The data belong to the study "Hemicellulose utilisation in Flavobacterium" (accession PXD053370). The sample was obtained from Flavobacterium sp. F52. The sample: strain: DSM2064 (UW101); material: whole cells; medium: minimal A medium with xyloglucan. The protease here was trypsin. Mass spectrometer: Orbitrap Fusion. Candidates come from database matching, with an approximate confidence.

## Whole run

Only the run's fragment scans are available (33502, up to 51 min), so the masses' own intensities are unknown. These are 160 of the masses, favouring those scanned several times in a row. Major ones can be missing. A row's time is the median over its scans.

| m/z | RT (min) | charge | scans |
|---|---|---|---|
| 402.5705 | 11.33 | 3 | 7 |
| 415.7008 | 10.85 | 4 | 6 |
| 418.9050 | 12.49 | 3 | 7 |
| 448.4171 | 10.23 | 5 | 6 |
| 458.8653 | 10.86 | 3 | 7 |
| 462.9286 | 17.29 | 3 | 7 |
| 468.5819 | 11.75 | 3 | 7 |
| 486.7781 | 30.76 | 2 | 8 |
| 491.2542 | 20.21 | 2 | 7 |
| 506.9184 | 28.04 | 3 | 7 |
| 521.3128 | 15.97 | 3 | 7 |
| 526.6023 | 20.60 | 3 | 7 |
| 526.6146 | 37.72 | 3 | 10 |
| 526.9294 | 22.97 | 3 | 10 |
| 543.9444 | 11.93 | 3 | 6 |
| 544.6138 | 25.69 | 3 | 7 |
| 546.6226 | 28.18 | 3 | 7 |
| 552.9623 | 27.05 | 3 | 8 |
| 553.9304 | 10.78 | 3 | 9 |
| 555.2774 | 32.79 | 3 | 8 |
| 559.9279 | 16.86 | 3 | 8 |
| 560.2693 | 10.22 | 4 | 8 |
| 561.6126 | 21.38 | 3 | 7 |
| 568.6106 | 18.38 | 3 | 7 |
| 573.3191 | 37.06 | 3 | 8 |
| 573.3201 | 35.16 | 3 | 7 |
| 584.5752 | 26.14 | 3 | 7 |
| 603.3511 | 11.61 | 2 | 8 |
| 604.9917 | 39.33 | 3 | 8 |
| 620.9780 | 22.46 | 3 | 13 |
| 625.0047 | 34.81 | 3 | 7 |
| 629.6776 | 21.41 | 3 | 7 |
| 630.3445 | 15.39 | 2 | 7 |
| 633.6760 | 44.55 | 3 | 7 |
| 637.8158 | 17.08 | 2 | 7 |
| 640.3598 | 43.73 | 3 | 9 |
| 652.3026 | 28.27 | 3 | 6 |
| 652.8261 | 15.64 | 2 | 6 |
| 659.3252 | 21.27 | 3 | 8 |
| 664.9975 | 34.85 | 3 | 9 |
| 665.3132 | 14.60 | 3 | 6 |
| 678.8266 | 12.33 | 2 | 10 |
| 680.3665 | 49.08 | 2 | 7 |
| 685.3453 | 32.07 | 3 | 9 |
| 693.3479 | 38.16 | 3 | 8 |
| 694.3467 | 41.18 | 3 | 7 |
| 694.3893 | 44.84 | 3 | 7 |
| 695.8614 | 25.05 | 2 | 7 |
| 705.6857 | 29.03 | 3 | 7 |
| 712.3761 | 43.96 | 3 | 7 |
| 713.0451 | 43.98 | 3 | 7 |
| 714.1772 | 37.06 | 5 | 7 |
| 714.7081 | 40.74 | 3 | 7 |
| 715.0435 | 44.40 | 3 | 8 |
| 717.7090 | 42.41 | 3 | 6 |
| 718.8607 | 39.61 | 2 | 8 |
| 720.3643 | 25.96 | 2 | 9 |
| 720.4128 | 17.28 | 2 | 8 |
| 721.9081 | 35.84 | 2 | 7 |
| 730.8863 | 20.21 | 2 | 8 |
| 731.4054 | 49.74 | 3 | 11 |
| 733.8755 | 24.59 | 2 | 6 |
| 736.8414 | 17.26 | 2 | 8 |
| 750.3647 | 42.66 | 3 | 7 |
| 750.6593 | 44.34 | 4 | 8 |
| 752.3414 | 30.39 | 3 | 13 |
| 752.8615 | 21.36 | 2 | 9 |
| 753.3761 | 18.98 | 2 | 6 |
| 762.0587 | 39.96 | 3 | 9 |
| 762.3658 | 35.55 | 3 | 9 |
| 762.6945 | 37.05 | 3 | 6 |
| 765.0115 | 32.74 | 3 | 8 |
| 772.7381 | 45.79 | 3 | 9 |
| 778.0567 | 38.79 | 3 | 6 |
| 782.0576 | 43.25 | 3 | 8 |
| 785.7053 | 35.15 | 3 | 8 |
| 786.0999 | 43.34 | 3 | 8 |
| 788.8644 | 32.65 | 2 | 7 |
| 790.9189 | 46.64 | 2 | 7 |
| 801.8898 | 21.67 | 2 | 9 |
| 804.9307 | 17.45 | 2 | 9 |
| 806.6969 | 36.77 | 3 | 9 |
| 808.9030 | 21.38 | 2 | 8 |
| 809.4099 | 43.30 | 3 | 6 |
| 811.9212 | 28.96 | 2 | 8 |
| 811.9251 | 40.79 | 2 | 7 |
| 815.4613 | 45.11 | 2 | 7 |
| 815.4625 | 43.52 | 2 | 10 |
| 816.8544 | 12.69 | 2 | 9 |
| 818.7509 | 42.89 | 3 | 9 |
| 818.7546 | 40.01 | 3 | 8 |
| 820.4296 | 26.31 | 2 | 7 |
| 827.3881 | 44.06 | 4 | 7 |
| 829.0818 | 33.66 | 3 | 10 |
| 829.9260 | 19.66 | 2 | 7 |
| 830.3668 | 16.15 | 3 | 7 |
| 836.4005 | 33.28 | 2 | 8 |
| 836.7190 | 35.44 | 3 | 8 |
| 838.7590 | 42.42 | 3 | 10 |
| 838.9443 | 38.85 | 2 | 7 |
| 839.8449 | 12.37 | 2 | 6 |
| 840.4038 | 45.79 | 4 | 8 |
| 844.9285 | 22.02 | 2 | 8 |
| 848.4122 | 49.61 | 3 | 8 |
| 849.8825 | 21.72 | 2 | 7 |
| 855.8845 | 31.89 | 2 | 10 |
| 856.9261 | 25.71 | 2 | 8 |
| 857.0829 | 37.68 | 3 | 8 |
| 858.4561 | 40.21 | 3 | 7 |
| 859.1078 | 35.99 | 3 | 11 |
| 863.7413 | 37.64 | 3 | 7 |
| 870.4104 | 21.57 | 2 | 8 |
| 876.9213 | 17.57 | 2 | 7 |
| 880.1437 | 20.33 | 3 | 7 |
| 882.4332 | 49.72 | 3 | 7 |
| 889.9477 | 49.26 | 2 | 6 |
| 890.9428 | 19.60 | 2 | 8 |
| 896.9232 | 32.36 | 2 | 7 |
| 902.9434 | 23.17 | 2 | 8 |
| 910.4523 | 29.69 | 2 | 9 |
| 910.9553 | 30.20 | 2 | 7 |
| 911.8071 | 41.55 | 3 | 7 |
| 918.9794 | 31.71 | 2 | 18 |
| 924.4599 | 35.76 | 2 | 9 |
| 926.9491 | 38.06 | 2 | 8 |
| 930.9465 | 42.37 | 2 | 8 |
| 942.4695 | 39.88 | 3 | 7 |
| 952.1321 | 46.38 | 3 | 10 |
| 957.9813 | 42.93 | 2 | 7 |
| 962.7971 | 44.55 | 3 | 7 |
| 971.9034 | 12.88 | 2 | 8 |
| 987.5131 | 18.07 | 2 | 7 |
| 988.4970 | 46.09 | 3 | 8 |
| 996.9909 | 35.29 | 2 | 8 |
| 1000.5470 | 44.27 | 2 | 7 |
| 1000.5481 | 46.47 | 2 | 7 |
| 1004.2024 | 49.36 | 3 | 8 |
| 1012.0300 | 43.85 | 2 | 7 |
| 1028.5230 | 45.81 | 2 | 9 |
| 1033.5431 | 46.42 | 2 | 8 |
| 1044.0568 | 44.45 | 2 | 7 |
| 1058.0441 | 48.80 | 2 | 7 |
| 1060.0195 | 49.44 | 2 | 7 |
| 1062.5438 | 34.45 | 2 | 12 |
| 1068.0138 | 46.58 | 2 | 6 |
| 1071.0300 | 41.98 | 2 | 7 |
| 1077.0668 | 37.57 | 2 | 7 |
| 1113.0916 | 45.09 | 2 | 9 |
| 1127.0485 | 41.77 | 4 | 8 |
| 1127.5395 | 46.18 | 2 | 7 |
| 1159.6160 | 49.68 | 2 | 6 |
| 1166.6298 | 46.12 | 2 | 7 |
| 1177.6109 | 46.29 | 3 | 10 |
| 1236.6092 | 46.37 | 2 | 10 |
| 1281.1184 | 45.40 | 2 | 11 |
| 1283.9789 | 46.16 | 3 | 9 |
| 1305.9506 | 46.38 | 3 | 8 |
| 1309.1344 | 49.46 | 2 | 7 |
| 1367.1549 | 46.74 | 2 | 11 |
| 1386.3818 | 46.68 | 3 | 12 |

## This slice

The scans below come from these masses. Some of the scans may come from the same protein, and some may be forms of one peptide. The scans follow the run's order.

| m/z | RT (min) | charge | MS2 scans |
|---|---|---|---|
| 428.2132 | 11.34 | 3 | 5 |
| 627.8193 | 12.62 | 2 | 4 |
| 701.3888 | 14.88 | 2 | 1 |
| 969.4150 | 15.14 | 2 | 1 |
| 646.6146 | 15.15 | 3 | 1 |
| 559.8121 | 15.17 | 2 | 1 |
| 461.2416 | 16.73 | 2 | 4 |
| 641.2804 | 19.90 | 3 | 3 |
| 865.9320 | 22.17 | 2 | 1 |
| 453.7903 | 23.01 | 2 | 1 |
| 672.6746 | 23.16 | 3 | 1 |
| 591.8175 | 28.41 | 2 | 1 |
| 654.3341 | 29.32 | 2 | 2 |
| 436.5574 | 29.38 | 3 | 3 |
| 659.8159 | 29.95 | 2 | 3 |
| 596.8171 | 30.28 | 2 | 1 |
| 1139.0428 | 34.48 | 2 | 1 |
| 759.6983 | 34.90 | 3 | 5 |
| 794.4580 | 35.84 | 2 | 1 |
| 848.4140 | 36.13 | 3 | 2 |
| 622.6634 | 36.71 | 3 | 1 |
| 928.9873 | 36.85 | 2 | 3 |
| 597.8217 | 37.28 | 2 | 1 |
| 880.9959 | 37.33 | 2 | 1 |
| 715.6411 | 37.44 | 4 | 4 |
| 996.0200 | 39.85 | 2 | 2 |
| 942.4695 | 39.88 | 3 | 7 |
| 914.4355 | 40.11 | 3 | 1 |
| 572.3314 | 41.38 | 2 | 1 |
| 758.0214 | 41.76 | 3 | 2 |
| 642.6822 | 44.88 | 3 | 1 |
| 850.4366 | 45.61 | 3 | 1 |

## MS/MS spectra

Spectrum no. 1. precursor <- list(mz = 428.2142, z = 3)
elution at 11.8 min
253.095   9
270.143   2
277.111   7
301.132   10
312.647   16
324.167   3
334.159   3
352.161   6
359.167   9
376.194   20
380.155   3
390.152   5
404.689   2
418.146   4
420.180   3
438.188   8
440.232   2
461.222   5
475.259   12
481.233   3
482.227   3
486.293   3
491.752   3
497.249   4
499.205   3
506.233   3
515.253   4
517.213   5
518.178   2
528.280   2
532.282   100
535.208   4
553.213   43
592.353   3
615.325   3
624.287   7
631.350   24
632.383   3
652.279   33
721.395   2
Proposed peptides: {"YHHDVVGVNSR": "high, 99%"}
From: DegT/DnrJ/EryC1/StrS aminotransferase (NU08_1484, A0A444W1N8, Flavobacterium anhuiense)
Annotation:
277.111  b4 2+
301.132  b2
352.161  HDV internal
359.167  y3-NH3
376.194  y3
390.152  HHD internal
404.689  b7 2+
420.180  b3-H2O
438.188  b3
475.259  y4
491.752  y9 2+
515.253  y5-NH3
532.282  y5
535.208  b4-H2O
553.213  b4
624.287  a5
631.350  y6
652.279  b5

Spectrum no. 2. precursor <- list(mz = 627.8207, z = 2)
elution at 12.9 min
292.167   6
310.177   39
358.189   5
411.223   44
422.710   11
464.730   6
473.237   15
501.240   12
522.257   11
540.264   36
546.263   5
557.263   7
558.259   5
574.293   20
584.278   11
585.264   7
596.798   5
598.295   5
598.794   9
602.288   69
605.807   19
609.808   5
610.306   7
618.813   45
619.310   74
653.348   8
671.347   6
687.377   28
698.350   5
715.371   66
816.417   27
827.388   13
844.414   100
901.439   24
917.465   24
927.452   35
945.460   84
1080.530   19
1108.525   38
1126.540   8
Proposed peptides: {"RETNTIETYK": "medium, 75%", "RETNTLETYK": "very low, 25%"}
The I/L forms fit the peaks equally well.
From: Ankyrin repeat (SAMN02927916_4008, A0ABY0M1K5, Flavobacterium anhuiense)
Annotation for the leading candidate:
292.167  y2-H2O
310.177  y2
358.189  b6 2+
411.223  y3
422.710  b7 2+
473.237  b8 2+
501.240  b4
522.257  y4-H2O
540.264  y4
574.293  a5
584.278  b5-H2O
585.264  b5-NH3
602.288  b5
618.813  prec-H2O 2+
619.310  prec-NH3 2+
653.348  y5
687.377  a6
698.350  b6-NH3
715.371  b6
816.417  a7
827.388  b7-NH3
844.414  b7
917.465  a8
927.452  b8-H2O
945.460  b8
1080.530  a9
1108.525  b9

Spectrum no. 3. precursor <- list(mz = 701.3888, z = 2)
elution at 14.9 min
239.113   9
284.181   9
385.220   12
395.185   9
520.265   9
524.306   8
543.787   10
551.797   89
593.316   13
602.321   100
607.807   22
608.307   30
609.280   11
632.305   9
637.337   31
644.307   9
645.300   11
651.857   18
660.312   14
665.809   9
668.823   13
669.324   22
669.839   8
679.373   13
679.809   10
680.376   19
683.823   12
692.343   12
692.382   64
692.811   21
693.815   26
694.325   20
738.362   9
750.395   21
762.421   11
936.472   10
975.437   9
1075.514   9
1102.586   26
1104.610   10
Proposed peptides: {"VVTPDKTYITHK": "fairly high, 90%"}
From: Transcriptional regulatory protein YpdB (ypdB_3, A0AAC9D425, Flavobacterium anhuiense)
Annotation:
239.113  TH internal
385.220  y3
551.797  y9 2+
593.316  y10-H2O 2+
602.321  y10 2+
651.857  y11 2+
692.382  prec-H2O 2+
762.421  y6
1102.586  y9

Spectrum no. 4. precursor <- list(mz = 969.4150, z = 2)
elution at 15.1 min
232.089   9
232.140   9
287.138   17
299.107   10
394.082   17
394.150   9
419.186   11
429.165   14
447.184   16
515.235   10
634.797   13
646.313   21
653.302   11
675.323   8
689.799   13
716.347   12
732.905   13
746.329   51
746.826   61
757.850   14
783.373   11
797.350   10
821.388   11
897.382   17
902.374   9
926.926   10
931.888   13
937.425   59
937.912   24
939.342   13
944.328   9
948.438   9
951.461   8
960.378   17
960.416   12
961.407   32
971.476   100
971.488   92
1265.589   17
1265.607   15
Proposed peptides: {"SGGSGTPEFM[Oxidation]STHPSDATR": "low, 60%"}
From: Peptidase M48, Ste24p (NU08_2369, A0A444VYY6, Flavobacterium anhuiense), if the peptide is right
Annotation:
419.186  a6
429.165  b6-H2O
447.184  b6
646.313  y6
746.329  y13 2+
746.826  y13 2+ 13C
783.373  y7
897.382  y17 2+
960.416  prec-H2O 2+

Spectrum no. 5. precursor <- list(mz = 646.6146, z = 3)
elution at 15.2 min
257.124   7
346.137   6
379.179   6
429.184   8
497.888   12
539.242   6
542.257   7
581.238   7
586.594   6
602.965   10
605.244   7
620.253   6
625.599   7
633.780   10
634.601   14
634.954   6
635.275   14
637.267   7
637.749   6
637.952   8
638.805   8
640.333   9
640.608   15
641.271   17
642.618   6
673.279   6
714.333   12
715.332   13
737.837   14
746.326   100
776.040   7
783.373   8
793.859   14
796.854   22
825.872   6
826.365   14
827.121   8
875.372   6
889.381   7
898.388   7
Proposed peptides: {"SGGSGTPEFM[Oxidation]STHPSDATR": "low, 60%"}
From: Peptidase M48, Ste24p (NU08_2369, A0A444VYY6, Flavobacterium anhuiense), if the peptide is right
Annotation:
346.137  b5
640.608  prec-H2O 3+
673.279  b8
714.333  y13-CH4SO 2+
746.326  y13 2+
783.373  y7
796.854  y14 2+

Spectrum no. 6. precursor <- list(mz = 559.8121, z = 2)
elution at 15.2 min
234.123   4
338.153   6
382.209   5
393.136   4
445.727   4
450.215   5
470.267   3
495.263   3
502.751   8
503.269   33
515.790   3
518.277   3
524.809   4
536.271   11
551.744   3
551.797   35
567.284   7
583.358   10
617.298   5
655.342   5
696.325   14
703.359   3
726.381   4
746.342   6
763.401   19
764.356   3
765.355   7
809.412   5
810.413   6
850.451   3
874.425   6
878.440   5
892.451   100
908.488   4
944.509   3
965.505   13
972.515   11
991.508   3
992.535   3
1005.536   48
Proposed peptides: {"ILEARPYEK": "high, 99%"}
Annotation:
382.209  y6 2+
503.269  y8 2+
536.271  y4
583.358  b5
763.401  y6
892.451  y7
972.515  b8
1005.536  y8

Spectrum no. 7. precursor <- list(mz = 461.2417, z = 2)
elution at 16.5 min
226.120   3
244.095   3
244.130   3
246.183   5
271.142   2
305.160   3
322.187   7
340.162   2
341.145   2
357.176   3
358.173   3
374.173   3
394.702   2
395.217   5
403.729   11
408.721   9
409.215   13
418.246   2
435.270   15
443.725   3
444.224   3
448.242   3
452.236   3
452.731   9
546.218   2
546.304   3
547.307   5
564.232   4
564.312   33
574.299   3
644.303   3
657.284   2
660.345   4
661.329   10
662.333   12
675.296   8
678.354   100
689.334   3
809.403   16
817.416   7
Proposed peptides: {"DKNELFR": "high, 99%"}
Annotation:
226.120  b2-H2O
244.130  b2
305.160  y2-NH3
322.187  y2
340.162  b3-H2O
341.145  b3-NH3
357.176  NEL internal
358.173  b3
395.217  y6-NH3 2+
403.729  y6 2+
418.246  y3-NH3
435.270  y3
452.236  prec-H2O 2+
452.731  prec-NH3 2+
546.304  y4-H2O
564.312  y4
660.345  y5-H2O
661.329  y5-NH3
678.354  y5

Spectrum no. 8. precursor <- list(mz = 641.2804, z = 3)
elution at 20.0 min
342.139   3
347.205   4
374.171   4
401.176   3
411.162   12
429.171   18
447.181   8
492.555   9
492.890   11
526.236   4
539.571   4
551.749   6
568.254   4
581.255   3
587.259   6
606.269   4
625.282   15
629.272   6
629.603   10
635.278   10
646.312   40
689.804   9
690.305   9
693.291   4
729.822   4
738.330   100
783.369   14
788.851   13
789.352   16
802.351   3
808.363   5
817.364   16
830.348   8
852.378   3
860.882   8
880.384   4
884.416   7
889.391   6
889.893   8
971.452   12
Proposed peptides: {"SGGSGTPEFMSTHPSDATR": "high, 99%"}
From: Peptidase M48, Ste24p (NU08_2369, A0A444VYY6, Flavobacterium anhuiense)
Annotation:
347.205  y3
374.171  PEF internal
429.171  b6-H2O
447.181  b6
551.749  y10 2+
625.282  y11 2+
635.278  prec-H2O 3+
646.312  y6
689.804  y12 2+
690.305  y12 2+ 13C
693.291  PEFMST internal
729.822  y13-NH3 2+
738.330  y13 2+
783.369  y7
788.851  y14 2+
789.352  y14 2+ 13C
808.363  y15-H2O 2+
817.364  y15 2+
860.882  y16 2+
880.384  y17-H2O 2+
884.416  y8
889.391  y17 2+
889.893  y17 2+ 13C
971.452  y9

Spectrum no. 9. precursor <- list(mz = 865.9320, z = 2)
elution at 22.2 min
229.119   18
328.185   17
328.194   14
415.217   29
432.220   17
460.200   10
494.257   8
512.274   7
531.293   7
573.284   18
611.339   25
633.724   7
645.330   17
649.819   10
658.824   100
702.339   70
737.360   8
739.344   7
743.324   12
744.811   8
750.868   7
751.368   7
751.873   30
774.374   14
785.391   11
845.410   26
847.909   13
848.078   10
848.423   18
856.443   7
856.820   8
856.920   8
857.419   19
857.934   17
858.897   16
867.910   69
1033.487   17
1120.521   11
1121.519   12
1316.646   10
Proposed peptides: {"VEVSPVSSTAENVEQR": "high, 99%"}
From: DEAD-box ATP-dependent RNA helicase RhpA (rhlE_3, A0AAC9D5Z7, Flavobacterium anhuiense)
Annotation:
229.119  b2
328.185  b3
415.217  b4
432.220  y3
494.257  b5-H2O
512.274  b5
531.293  y4
611.339  b6
645.330  y5
649.819  y12-H2O 2+
658.824  y12 2+
702.339  y13 2+
751.873  y14 2+
774.374  y6
845.410  y7
856.920  prec-H2O 2+
857.419  prec-NH3 2+
1033.487  y9
1120.521  y10
1121.519  y10 13C
1316.646  y12

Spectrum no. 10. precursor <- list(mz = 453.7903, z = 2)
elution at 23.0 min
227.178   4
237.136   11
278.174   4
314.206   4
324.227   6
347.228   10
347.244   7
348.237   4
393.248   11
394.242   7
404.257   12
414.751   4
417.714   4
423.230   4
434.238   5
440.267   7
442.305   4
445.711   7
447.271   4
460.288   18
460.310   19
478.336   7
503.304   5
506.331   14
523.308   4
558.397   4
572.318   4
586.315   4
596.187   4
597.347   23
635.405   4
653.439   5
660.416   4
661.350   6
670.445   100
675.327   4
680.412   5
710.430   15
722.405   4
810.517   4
Proposed peptides: {"VHPILSLK": "high, 98%"}
Annotation:
237.136  b2
314.206  ILS internal
324.227  PIL internal
347.228  y3
404.257  y7 2+
442.305  y4-H2O
447.271  b4
460.310  y4
670.445  y6

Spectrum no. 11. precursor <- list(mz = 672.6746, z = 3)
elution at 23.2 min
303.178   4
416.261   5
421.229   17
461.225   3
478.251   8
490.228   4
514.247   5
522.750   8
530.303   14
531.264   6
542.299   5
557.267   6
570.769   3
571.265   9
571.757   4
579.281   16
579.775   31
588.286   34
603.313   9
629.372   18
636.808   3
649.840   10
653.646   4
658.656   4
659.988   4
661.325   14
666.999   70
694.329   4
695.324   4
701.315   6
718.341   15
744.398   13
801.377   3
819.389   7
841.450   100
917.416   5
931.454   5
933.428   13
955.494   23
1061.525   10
Proposed peptides: {"[Delta:H(2)C(2)]-KGDYLDTNKNPDVNLGAR": "fairly high, 90%"}
Annotation:
303.178  y3
416.261  y4
421.229  y8 2+
478.251  y9 2+
490.228  b4
522.750  b9-NH3 2+
530.303  y5
531.264  b9 2+
542.299  y10 2+
579.281  b10-H2O 2+
579.775  b10-NH3 2+
588.286  b10 2+
603.313  b5
629.372  y6
636.808  b11 2+
649.840  y12 2+
666.999  prec-NH3 3+
694.329  b12 2+
701.315  b6-NH3
718.341  b6
744.398  y7
801.377  b7-H2O
819.389  b7
841.450  y8
931.454  y17 2+
933.428  b8
955.494  y9
1061.525  b9

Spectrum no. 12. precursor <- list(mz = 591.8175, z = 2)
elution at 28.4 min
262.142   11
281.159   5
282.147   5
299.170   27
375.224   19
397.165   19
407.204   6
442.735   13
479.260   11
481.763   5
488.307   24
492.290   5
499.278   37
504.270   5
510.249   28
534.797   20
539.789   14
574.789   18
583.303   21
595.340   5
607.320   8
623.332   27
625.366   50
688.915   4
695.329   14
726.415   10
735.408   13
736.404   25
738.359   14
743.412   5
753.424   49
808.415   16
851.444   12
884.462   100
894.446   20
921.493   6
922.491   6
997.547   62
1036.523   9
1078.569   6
Proposed peptides: {"NALMQHLLDK": "high, 99%"}
From: DegT/DnrJ/EryC1/StrS aminotransferase (NU08_1484, A0A444W1N8, Flavobacterium anhuiense)
Annotation:
262.142  y2
281.159  b3-H2O
282.147  b3-NH3
299.170  b3
375.224  y3
397.165  MQH internal
442.735  y7 2+
479.260  HLLD internal
488.307  y4
492.290  QHLL internal
499.278  y8 2+
510.249  b9-NH3 2+
534.797  y9 2+
583.303  prec-NH3 2+
625.366  y5
695.329  b6
735.408  y6-H2O
736.404  y6-NH3
753.424  y6
808.415  b7
884.462  y7
921.493  b8
922.491  b8 13C
997.547  y8
1036.523  b9

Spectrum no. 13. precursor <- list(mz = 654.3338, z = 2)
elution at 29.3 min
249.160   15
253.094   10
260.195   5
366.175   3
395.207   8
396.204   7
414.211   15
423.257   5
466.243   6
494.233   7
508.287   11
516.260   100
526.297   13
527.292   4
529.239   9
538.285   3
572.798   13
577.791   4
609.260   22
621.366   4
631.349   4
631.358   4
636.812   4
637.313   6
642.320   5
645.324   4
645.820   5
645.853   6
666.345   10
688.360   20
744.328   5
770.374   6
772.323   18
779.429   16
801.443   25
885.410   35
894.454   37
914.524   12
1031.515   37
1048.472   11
Proposed peptides: {"YIHDLQDYIK": "high, 99%"}
Annotation:
249.160  a2
253.094  HD internal
260.195  y2
366.175  IHD internal
396.204  b3-H2O
414.211  b3
423.257  y3
494.233  HDLQ internal
516.260  y8 2+
529.239  b4
538.285  y4
572.798  y9 2+
642.320  b5
645.324  prec-H2O 2+
645.820  prec-NH3 2+
666.345  y5
770.374  b6
779.429  y6
885.410  b7
894.454  y7
1031.515  y8
1048.472  b8

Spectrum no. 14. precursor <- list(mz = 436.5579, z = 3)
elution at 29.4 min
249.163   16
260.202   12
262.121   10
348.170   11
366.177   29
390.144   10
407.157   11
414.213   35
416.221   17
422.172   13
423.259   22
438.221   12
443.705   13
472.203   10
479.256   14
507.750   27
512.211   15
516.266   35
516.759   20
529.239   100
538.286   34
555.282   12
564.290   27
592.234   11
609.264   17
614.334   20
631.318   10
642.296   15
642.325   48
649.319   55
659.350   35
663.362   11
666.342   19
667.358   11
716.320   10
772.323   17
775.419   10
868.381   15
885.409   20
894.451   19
The same neutral mass as scan 13, at another charge and at about the same time. The peaks in common include that scan's b4, b5, b7, y3, y4, y5, y7 and y8 2+.
Proposed peptides: {"YIHDLQDYIK": "high, 99%"}
Annotation:
249.163  a2
366.177  IHD internal
407.157  QDY internal
414.213  b3
423.259  y3
472.203  DLQD internal
507.750  y8-NH3 2+
516.266  y8 2+
529.239  b4
538.286  y4
564.290  y9-NH3 2+
642.325  b5
649.319  y5-NH3
666.342  y5
868.381  b7-NH3
885.409  b7
894.451  y7

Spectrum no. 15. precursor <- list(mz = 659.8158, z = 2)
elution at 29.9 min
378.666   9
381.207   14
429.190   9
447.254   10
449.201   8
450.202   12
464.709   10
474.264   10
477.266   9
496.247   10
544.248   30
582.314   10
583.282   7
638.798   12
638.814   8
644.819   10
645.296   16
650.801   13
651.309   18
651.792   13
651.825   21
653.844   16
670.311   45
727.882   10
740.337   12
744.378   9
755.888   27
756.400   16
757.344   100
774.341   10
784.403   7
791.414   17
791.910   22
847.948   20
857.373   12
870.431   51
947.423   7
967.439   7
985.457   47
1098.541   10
Proposed peptides: {"GYLDLSSSYTGR": "high, 99%"}
Annotation:
449.201  b4
496.247  y4
583.282  y5
650.801  prec-H2O 2+
651.309  prec-NH3 2+
670.311  y6
757.344  y7
870.431  y8
967.439  y9-H2O
985.457  y9
1098.541  y10

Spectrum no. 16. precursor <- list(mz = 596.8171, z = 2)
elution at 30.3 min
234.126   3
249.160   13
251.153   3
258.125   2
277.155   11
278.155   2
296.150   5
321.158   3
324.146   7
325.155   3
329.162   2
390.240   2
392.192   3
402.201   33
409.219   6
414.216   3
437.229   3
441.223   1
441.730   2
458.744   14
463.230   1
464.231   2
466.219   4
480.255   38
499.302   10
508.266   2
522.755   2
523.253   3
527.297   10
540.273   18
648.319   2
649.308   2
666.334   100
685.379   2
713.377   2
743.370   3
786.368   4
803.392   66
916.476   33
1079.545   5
Proposed peptides: {"IYLHWAAYR": "high, 99%"}
From: Ankyrin repeat (SAMN02927916_4008, A0ABY0M1K5, Flavobacterium anhuiense)
Annotation:
249.160  a2
258.125  WA internal
277.155  b2
296.150  HW-CO internal
321.158  y2-NH3
324.146  HW internal
325.155  y5-NH3 2+
329.162  WAA internal
390.240  b3
392.192  y3-NH3
402.201  y6 2+
409.219  y3
414.216  YLH internal
437.229  LHW internal
458.744  y7 2+
463.230  y4-NH3
466.219  HWAA internal
480.255  y4
499.302  a4
508.266  LHWA internal
527.297  b4
540.273  y8 2+
649.308  y5-NH3
666.334  y5
685.379  a5
713.377  b5
786.368  y6-NH3
803.392  y6
916.476  y7
1079.545  y8

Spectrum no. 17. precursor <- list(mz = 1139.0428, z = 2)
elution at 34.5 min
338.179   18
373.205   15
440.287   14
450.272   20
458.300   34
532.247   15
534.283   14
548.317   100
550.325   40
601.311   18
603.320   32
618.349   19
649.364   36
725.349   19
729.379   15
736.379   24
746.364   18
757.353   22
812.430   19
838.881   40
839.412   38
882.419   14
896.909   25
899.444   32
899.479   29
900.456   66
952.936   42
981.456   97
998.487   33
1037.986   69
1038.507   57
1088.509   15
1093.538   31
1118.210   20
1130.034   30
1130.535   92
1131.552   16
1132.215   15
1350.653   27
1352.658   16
Proposed peptides: {"TTLGLDYYAGEGHSYTPIYR": "high, 99%"}
Annotation:
338.179  y2
373.205  b4
548.317  y4
601.311  b6
649.364  y5
746.364  b7-H2O
757.353  y13 2+
812.430  y6
838.881  y14 2+
882.419  y7-NH3
899.479  y7
952.936  y16 2+
981.456  y17 2+
998.487  b9
1037.986  y18 2+
1088.509  y19 2+
1093.538  y9
1130.034  prec-H2O 2+
1130.535  prec-NH3 2+
1350.653  y12

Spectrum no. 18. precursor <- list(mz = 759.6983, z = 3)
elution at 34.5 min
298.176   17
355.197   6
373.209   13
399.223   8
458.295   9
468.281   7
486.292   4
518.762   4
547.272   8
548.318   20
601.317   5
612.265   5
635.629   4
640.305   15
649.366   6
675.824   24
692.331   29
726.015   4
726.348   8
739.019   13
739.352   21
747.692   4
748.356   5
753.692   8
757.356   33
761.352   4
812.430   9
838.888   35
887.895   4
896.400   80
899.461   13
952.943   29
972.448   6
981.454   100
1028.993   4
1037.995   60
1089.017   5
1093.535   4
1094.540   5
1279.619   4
Same neutral mass as scan 17, at another charge and at about the same time. Shared peaks include that scan's y6, y7, y9, y13 2+, y14 2+, y16 2+, y17 2+ and y18 2+.
Proposed peptides: {"TTLGLDYYAGEGHSYTPIYR": "high, 99%"}
Annotation:
298.176  b3-H2O
355.197  b4-H2O
373.209  b4
399.223  LGLD internal
458.295  a5
468.281  b5-H2O
486.292  b5
518.762  y8 2+
547.272  y9 2+
548.318  y4
601.317  b6
640.305  y11 2+
649.366  y5
675.824  y12 2+
692.331  y18 3+
726.015  y19 3+
726.348  y19 3+ 13C
748.356  y13-H2O 2+
753.692  prec-H2O 3+
757.356  y13 2+
812.430  y6
838.888  y14 2+
887.895  y15-NH3 2+
896.400  y15 2+
899.461  y7
952.943  y16 2+
972.448  y17-H2O 2+
981.454  y17 2+
1028.993  y18-H2O 2+
1037.995  y18 2+
1093.535  y9
1094.540  y9 13C

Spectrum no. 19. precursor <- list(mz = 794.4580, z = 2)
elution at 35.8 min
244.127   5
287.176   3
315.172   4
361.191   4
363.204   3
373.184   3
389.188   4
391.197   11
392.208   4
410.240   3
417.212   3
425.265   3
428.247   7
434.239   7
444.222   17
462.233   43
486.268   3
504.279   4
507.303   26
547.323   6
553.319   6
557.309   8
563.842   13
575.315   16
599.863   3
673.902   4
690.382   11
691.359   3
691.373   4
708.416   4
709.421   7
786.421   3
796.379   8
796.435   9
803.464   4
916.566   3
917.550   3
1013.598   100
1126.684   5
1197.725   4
Proposed peptides: {"TAAFAIPIIHQLHR": "high, 99%"}
From: DEAD-box ATP-dependent RNA helicase RhpA (rhlE_3, A0AAC9D5Z7, Flavobacterium anhuiense)
Annotation:
244.127  b3
363.204  a4
373.184  b4-H2O
391.197  b4
425.265  y3
434.239  a5
444.222  b5-H2O
462.233  b5
507.303  y8 2+
547.323  a6
553.319  y4
557.309  b6-H2O
563.842  y9 2+
575.315  b6
690.382  y5
708.416  y12 2+
803.464  y6
1013.598  y8
1126.684  y9
1197.725  y10

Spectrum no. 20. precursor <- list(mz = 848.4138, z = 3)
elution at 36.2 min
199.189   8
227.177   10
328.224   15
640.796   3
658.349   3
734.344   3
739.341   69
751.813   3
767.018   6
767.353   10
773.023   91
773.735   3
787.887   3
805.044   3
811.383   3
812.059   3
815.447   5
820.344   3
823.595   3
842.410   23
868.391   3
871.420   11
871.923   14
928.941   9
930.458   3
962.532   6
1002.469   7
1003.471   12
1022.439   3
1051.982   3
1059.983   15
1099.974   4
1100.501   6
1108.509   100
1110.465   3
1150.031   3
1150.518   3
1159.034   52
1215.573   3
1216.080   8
Proposed peptides: {"IITPDFDANENDHVFHQYVLR": "fairly high, 90%"}
From: a variant or close relative of DegT/DnrJ/EryC1/StrS aminotransferase (NU08_1484, A0A444W1N8, Flavobacterium anhuiense)
Annotation:
227.177  b2
328.224  b3
739.341  y18 3+
773.023  y19 3+
815.447  y6
842.410  prec-H2O 3+
871.420  y14 2+
871.923  y14 2+ 13C
928.941  y15 2+
962.532  y7
1002.469  y16 2+
1059.983  y17 2+
1108.509  y18 2+
1150.031  y19-H2O 2+
1150.518  y19-NH3 2+
1159.034  y19 2+
1215.573  y20 2+
1216.080  y20 2+ 13C

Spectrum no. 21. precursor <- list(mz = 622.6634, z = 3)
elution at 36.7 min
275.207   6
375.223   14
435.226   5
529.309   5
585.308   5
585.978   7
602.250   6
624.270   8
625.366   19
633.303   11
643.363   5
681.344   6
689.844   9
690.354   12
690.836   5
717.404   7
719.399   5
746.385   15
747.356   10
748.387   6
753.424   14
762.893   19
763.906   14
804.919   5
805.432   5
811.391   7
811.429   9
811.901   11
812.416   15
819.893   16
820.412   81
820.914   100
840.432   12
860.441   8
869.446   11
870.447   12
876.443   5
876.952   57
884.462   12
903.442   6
Compared with scan 12, this peptide measures about 683.35 Da heavier. The peaks in common include that scan's y3, y5, y6 and y7.
Proposed peptides: {"ILDADRNALMQHLLDK": "high, 99%"}
From: DegT/DnrJ/EryC1/StrS aminotransferase (NU08_1484, A0A444W1N8, Flavobacterium anhuiense)
Annotation:
375.223  y3
435.226  b8 2+
625.366  y5
689.844  b12 2+
746.385  b13 2+
753.424  y6
762.893  y13 2+
811.901  y14-NH3 2+
820.412  y14 2+
820.914  y14 2+ 13C
860.441  b15 2+
869.446  b8
870.447  b8 13C
876.952  y15 2+
884.462  y7

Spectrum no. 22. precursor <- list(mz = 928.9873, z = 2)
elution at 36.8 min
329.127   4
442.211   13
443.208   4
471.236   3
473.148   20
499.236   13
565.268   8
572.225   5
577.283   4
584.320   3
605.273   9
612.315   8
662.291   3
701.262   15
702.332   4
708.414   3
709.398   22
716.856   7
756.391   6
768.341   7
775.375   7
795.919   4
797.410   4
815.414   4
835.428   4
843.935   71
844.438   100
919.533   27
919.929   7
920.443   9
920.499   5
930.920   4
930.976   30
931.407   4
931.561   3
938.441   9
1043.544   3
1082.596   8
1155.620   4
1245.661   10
Proposed peptides: {"GIPC[Carbamidomethyl]AIYYPIPLHSQK": "fairly high, 90%"}
From: DegT/DnrJ/EryC1/StrS aminotransferase (NU08_1484, A0A444W1N8, Flavobacterium anhuiense)
Annotation:
329.127  PC[Carbamidomethyl]A internal
442.211  IPC[Carbamidomethyl]A internal
471.236  a5
499.236  b5
584.320  a6
605.273  PC[Carbamidomethyl]AIY internal
612.315  b6
709.398  y6
768.341  PC[Carbamidomethyl]AIYY internal
775.375  b7
835.428  y14-NH3 2+
843.935  y14 2+
844.438  y14 2+ 13C
919.533  y8
938.441  b8
1082.596  y9
1245.661  y10

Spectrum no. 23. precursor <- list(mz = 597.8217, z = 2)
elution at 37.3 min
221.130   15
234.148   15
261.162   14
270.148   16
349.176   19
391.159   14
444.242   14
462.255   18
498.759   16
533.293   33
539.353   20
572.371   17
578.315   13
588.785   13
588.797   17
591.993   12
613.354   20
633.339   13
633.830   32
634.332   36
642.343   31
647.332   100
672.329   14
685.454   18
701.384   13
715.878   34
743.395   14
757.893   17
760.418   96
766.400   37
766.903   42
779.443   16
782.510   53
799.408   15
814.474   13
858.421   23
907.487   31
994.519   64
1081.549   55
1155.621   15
Proposed peptides: {"LSSFLNALDSK": "high, 99%"}
Annotation:
234.148  y2
270.148  b3-H2O
349.176  y3
444.242  y4-H2O
462.255  y4
533.293  y5
647.332  y6
743.395  y7-NH3
760.418  y7
907.487  y8
994.519  y9
1081.549  y10

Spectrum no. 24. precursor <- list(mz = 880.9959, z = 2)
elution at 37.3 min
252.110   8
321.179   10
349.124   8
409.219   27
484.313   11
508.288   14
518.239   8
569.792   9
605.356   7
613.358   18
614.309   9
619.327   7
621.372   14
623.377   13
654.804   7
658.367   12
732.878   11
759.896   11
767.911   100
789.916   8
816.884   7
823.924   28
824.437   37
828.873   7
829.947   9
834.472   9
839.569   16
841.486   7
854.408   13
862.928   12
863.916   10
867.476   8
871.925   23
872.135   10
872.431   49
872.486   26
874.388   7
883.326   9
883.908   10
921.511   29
Proposed peptides: {"LIKEENLSNVLVFSR": "high, 99%"}
From: DEAD-box ATP-dependent RNA helicase RhpA (rhlE_3, A0AAC9D5Z7, Flavobacterium anhuiense)
Annotation:
409.219  y3
484.313  b4
508.288  y4
613.358  b5
621.372  y5
767.911  y13 2+
834.472  y7
872.486  prec-NH3 2+
921.511  y8

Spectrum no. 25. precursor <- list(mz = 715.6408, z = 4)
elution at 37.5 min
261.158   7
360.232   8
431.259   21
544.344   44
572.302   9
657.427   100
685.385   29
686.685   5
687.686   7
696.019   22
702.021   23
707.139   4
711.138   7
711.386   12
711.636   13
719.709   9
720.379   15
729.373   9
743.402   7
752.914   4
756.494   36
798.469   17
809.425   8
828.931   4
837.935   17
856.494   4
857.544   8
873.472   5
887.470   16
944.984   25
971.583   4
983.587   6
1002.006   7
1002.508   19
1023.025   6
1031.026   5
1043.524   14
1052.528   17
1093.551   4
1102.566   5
Proposed peptides: no confident match

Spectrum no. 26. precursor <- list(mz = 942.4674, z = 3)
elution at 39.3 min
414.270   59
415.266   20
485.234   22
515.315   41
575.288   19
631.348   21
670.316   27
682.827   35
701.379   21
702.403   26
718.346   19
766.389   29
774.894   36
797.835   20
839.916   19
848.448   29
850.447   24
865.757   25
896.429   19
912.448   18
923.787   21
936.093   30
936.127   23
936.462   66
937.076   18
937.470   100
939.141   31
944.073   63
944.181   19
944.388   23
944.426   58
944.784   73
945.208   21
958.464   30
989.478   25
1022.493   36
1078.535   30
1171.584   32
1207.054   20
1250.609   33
Proposed peptides: no peptide assigned

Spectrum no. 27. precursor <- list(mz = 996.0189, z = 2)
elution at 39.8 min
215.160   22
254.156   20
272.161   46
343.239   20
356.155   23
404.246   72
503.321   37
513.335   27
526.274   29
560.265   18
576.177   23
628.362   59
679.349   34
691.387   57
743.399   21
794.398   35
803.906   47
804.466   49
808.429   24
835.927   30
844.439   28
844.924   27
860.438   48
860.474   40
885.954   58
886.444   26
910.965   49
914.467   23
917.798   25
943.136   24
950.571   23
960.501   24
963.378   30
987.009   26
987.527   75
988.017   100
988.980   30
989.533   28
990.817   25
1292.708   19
Proposed peptides: {"GITLKDDTDEVIGMVTVGK": "high, 99%"}
Annotation:
272.161  b3
404.246  y4
503.321  y5
513.335  b5
628.362  b6
679.349  b13 2+
691.387  y7
743.399  b7
794.398  b15 2+
803.906  y15 2+
804.466  y8
835.927  b16-H2O 2+
844.439  b8
844.924  b16 2+
860.438  y16 2+
885.954  b17-NH3 2+
910.965  y17 2+
914.467  b18-NH3 2+
987.009  prec-H2O 2+
987.527  prec-NH3 2+

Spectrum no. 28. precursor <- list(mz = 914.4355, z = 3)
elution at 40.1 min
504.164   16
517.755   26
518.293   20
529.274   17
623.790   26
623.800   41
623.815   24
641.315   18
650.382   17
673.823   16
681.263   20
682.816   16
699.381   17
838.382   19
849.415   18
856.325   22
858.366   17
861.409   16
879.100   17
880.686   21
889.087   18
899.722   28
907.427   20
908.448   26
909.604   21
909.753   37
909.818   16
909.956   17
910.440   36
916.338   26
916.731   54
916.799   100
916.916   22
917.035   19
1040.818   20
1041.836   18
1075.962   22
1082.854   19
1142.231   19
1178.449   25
Proposed peptides: {"KYGSDDNFDIIINPDKGDMEIWR": "low, 60%"}
Annotation:
517.755  y8 2+
623.800  y10 2+
682.816  b12-NH3 2+
908.448  prec-H2O 3+

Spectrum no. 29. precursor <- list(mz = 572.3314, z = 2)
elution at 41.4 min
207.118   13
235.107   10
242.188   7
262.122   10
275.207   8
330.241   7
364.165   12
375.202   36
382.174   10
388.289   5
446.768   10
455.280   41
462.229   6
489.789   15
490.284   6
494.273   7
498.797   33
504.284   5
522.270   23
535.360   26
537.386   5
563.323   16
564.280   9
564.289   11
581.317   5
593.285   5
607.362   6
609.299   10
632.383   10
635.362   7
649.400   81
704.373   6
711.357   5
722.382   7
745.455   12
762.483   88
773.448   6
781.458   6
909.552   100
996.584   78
Proposed peptides: {"FSFLNFLKK": "high, 99%"}
Annotation:
235.107  b2
242.188  LK internal
275.207  y2
364.165  b3-H2O
375.202  FLN internal
382.174  b3
388.289  y3
446.768  y7-NH3 2+
455.280  y7 2+
462.229  SFLN internal
489.789  y8-H2O 2+
490.284  y8-NH3 2+
498.797  y8 2+
522.270  FLNF internal
535.360  y4
563.323  prec-H2O 2+
609.299  b5
649.400  y5
745.455  y6-NH3
762.483  y6
909.552  y7
996.584  y8

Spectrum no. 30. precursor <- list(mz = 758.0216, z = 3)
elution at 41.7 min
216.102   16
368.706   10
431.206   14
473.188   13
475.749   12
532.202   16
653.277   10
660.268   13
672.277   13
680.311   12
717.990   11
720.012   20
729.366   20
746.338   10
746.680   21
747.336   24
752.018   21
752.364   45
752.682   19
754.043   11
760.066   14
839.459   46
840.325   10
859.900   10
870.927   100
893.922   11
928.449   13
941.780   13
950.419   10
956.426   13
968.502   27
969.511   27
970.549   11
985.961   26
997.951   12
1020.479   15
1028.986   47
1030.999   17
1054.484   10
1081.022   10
Proposed peptides: {"NTSNDPWFDNLEAEIEIHK": "fairly high, 90%"}
Annotation:
216.102  b2
431.206  PWF internal
475.749  y8-H2O 2+
532.202  b5
720.012  y18 3+
729.366  y12 2+
752.018  prec-H2O 3+
839.459  y7
870.927  y14 2+
928.449  y15 2+
968.502  y8
969.511  y8 13C
1020.479  y17-NH3 2+
1028.986  y17 2+
1054.484  b18-H2O 2+

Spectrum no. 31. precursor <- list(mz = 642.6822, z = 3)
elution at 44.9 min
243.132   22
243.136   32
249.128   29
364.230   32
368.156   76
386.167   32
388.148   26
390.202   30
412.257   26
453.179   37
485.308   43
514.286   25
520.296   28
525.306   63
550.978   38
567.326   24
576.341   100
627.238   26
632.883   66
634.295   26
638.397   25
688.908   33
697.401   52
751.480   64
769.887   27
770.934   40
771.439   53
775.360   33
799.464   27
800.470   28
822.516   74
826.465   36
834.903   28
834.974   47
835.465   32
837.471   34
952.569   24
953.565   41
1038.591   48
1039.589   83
Proposed peptides: {"EQQFEILSEAIIHLAGK": "high, 99%"}
Annotation:
243.132  EI internal
364.230  IIH internal
368.156  b3-H2O
386.167  b3
390.202  FEI internal
576.341  y11 2+
632.883  y12 2+
638.397  y6
697.401  y13 2+
751.480  y7
769.887  b13 2+
770.934  y14 2+
771.439  y14 2+ 13C
775.360  b6
822.516  y8
834.974  y15 2+
1038.591  y10

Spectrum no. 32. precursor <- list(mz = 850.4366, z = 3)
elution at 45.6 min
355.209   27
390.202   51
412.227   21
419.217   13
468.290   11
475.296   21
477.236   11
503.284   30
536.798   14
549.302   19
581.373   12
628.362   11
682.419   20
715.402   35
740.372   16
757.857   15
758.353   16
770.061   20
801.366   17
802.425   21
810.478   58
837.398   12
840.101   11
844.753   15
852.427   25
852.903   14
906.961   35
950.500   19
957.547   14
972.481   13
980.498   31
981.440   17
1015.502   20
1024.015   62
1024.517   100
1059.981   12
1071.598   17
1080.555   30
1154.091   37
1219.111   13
Proposed peptides: {"IEFLSFNEANELANFGATILHAK": "high, 99%"}
Annotation:
355.209  y3
390.202  b3
468.290  y4
477.236  EFLS internal
503.284  b4
581.373  y5
628.362  y12 2+
682.419  y6
810.478  y8
844.753  prec-NH3 3+
906.961  y17 2+
957.547  y9
980.498  y18 2+
1015.502  y19-NH3 2+
1024.015  y19 2+
1024.517  y19 2+ 13C
1071.598  y10
1080.555  y20 2+
1154.091  y21 2+

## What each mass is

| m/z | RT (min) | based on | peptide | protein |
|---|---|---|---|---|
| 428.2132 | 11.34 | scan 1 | YHHDVVGVNSR | DegT/DnrJ/EryC1/StrS aminotransferase (A0A444W1N8) |
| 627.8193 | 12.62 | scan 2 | RETNTIETYK (I or L uncertain) | Ankyrin repeat (A0ABY0M1K5) |
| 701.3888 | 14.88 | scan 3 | VVTPDKTYITHK | Transcriptional regulatory protein YpdB (A0AAC9D425) |
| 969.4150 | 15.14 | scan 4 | SGGSGTPEFM[Oxidation]STHPSDATR (uncertain) | Peptidase M48, Ste24p (A0A444VYY6), if the peptide is right |
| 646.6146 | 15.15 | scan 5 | SGGSGTPEFM[Oxidation]STHPSDATR (uncertain) | Peptidase M48, Ste24p (A0A444VYY6), if the peptide is right |
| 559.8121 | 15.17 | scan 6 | ILEARPYEK | - |
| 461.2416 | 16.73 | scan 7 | DKNELFR | - |
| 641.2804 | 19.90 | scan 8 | SGGSGTPEFMSTHPSDATR | Peptidase M48, Ste24p (A0A444VYY6) |
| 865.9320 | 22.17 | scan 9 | VEVSPVSSTAENVEQR | DEAD-box ATP-dependent RNA helicase RhpA (A0AAC9D5Z7) |
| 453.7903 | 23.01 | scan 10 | VHPILSLK | - |
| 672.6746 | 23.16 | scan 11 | [Delta:H(2)C(2)]-KGDYLDTNKNPDVNLGAR | - |
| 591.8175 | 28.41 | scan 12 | NALMQHLLDK | DegT/DnrJ/EryC1/StrS aminotransferase (A0A444W1N8) |
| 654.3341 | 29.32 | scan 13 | YIHDLQDYIK | - |
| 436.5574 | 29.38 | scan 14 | YIHDLQDYIK | - |
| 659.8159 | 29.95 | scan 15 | GYLDLSSSYTGR | - |
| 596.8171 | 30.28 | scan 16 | IYLHWAAYR | Ankyrin repeat (A0ABY0M1K5) |
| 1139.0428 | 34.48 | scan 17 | TTLGLDYYAGEGHSYTPIYR | - |
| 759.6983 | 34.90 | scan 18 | TTLGLDYYAGEGHSYTPIYR | - |
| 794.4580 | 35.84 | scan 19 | TAAFAIPIIHQLHR | DEAD-box ATP-dependent RNA helicase RhpA (A0AAC9D5Z7) |
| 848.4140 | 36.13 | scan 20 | IITPDFDANENDHVFHQYVLR | a variant or close relative of DegT/DnrJ/EryC1/StrS aminotransferase (A0A444W1N8) |
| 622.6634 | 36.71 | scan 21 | ILDADRNALMQHLLDK | DegT/DnrJ/EryC1/StrS aminotransferase (A0A444W1N8) |
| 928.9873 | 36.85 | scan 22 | GIPC[Carbamidomethyl]AIYYPIPLHSQK | DegT/DnrJ/EryC1/StrS aminotransferase (A0A444W1N8) |
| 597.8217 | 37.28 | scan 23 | LSSFLNALDSK | - |
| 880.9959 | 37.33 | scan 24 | LIKEENLSNVLVFSR | DEAD-box ATP-dependent RNA helicase RhpA (A0AAC9D5Z7) |
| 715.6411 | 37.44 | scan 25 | unknown | - |
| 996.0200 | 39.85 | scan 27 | GITLKDDTDEVIGMVTVGK | - |
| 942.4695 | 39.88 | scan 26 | unknown | - |
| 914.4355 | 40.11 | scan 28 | KYGSDDNFDIIINPDKGDMEIWR (uncertain) | - |
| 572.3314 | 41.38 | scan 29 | FSFLNFLKK | - |
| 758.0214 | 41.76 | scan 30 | NTSNDPWFDNLEAEIEIHK | - |
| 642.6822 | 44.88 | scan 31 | EQQFEILSEAIIHLAGK | - |
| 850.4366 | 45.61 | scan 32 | IEFLSFNEANELANFGATILHAK | - |

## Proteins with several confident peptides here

- Scans 1, 12, 20, 21 and 22: 5 peptides of DegT/DnrJ/EryC1/StrS aminotransferase (NU08_1484, A0A444W1N8, Flavobacterium anhuiense) or of its close relatives.
- Scans 2 and 16: 2 peptides of Ankyrin repeat (SAMN02927916_4008, A0ABY0M1K5, Flavobacterium anhuiense). These scans cover residues 94-102 and 234-243 of its 496 residues.
- Scans 9, 19 and 24: 3 peptides of DEAD-box ATP-dependent RNA helicase RhpA (rhlE_3, A0AAC9D5Z7, Flavobacterium anhuiense). These scans cover residues 52-65, 208-223 and 239-253 of its 415 residues.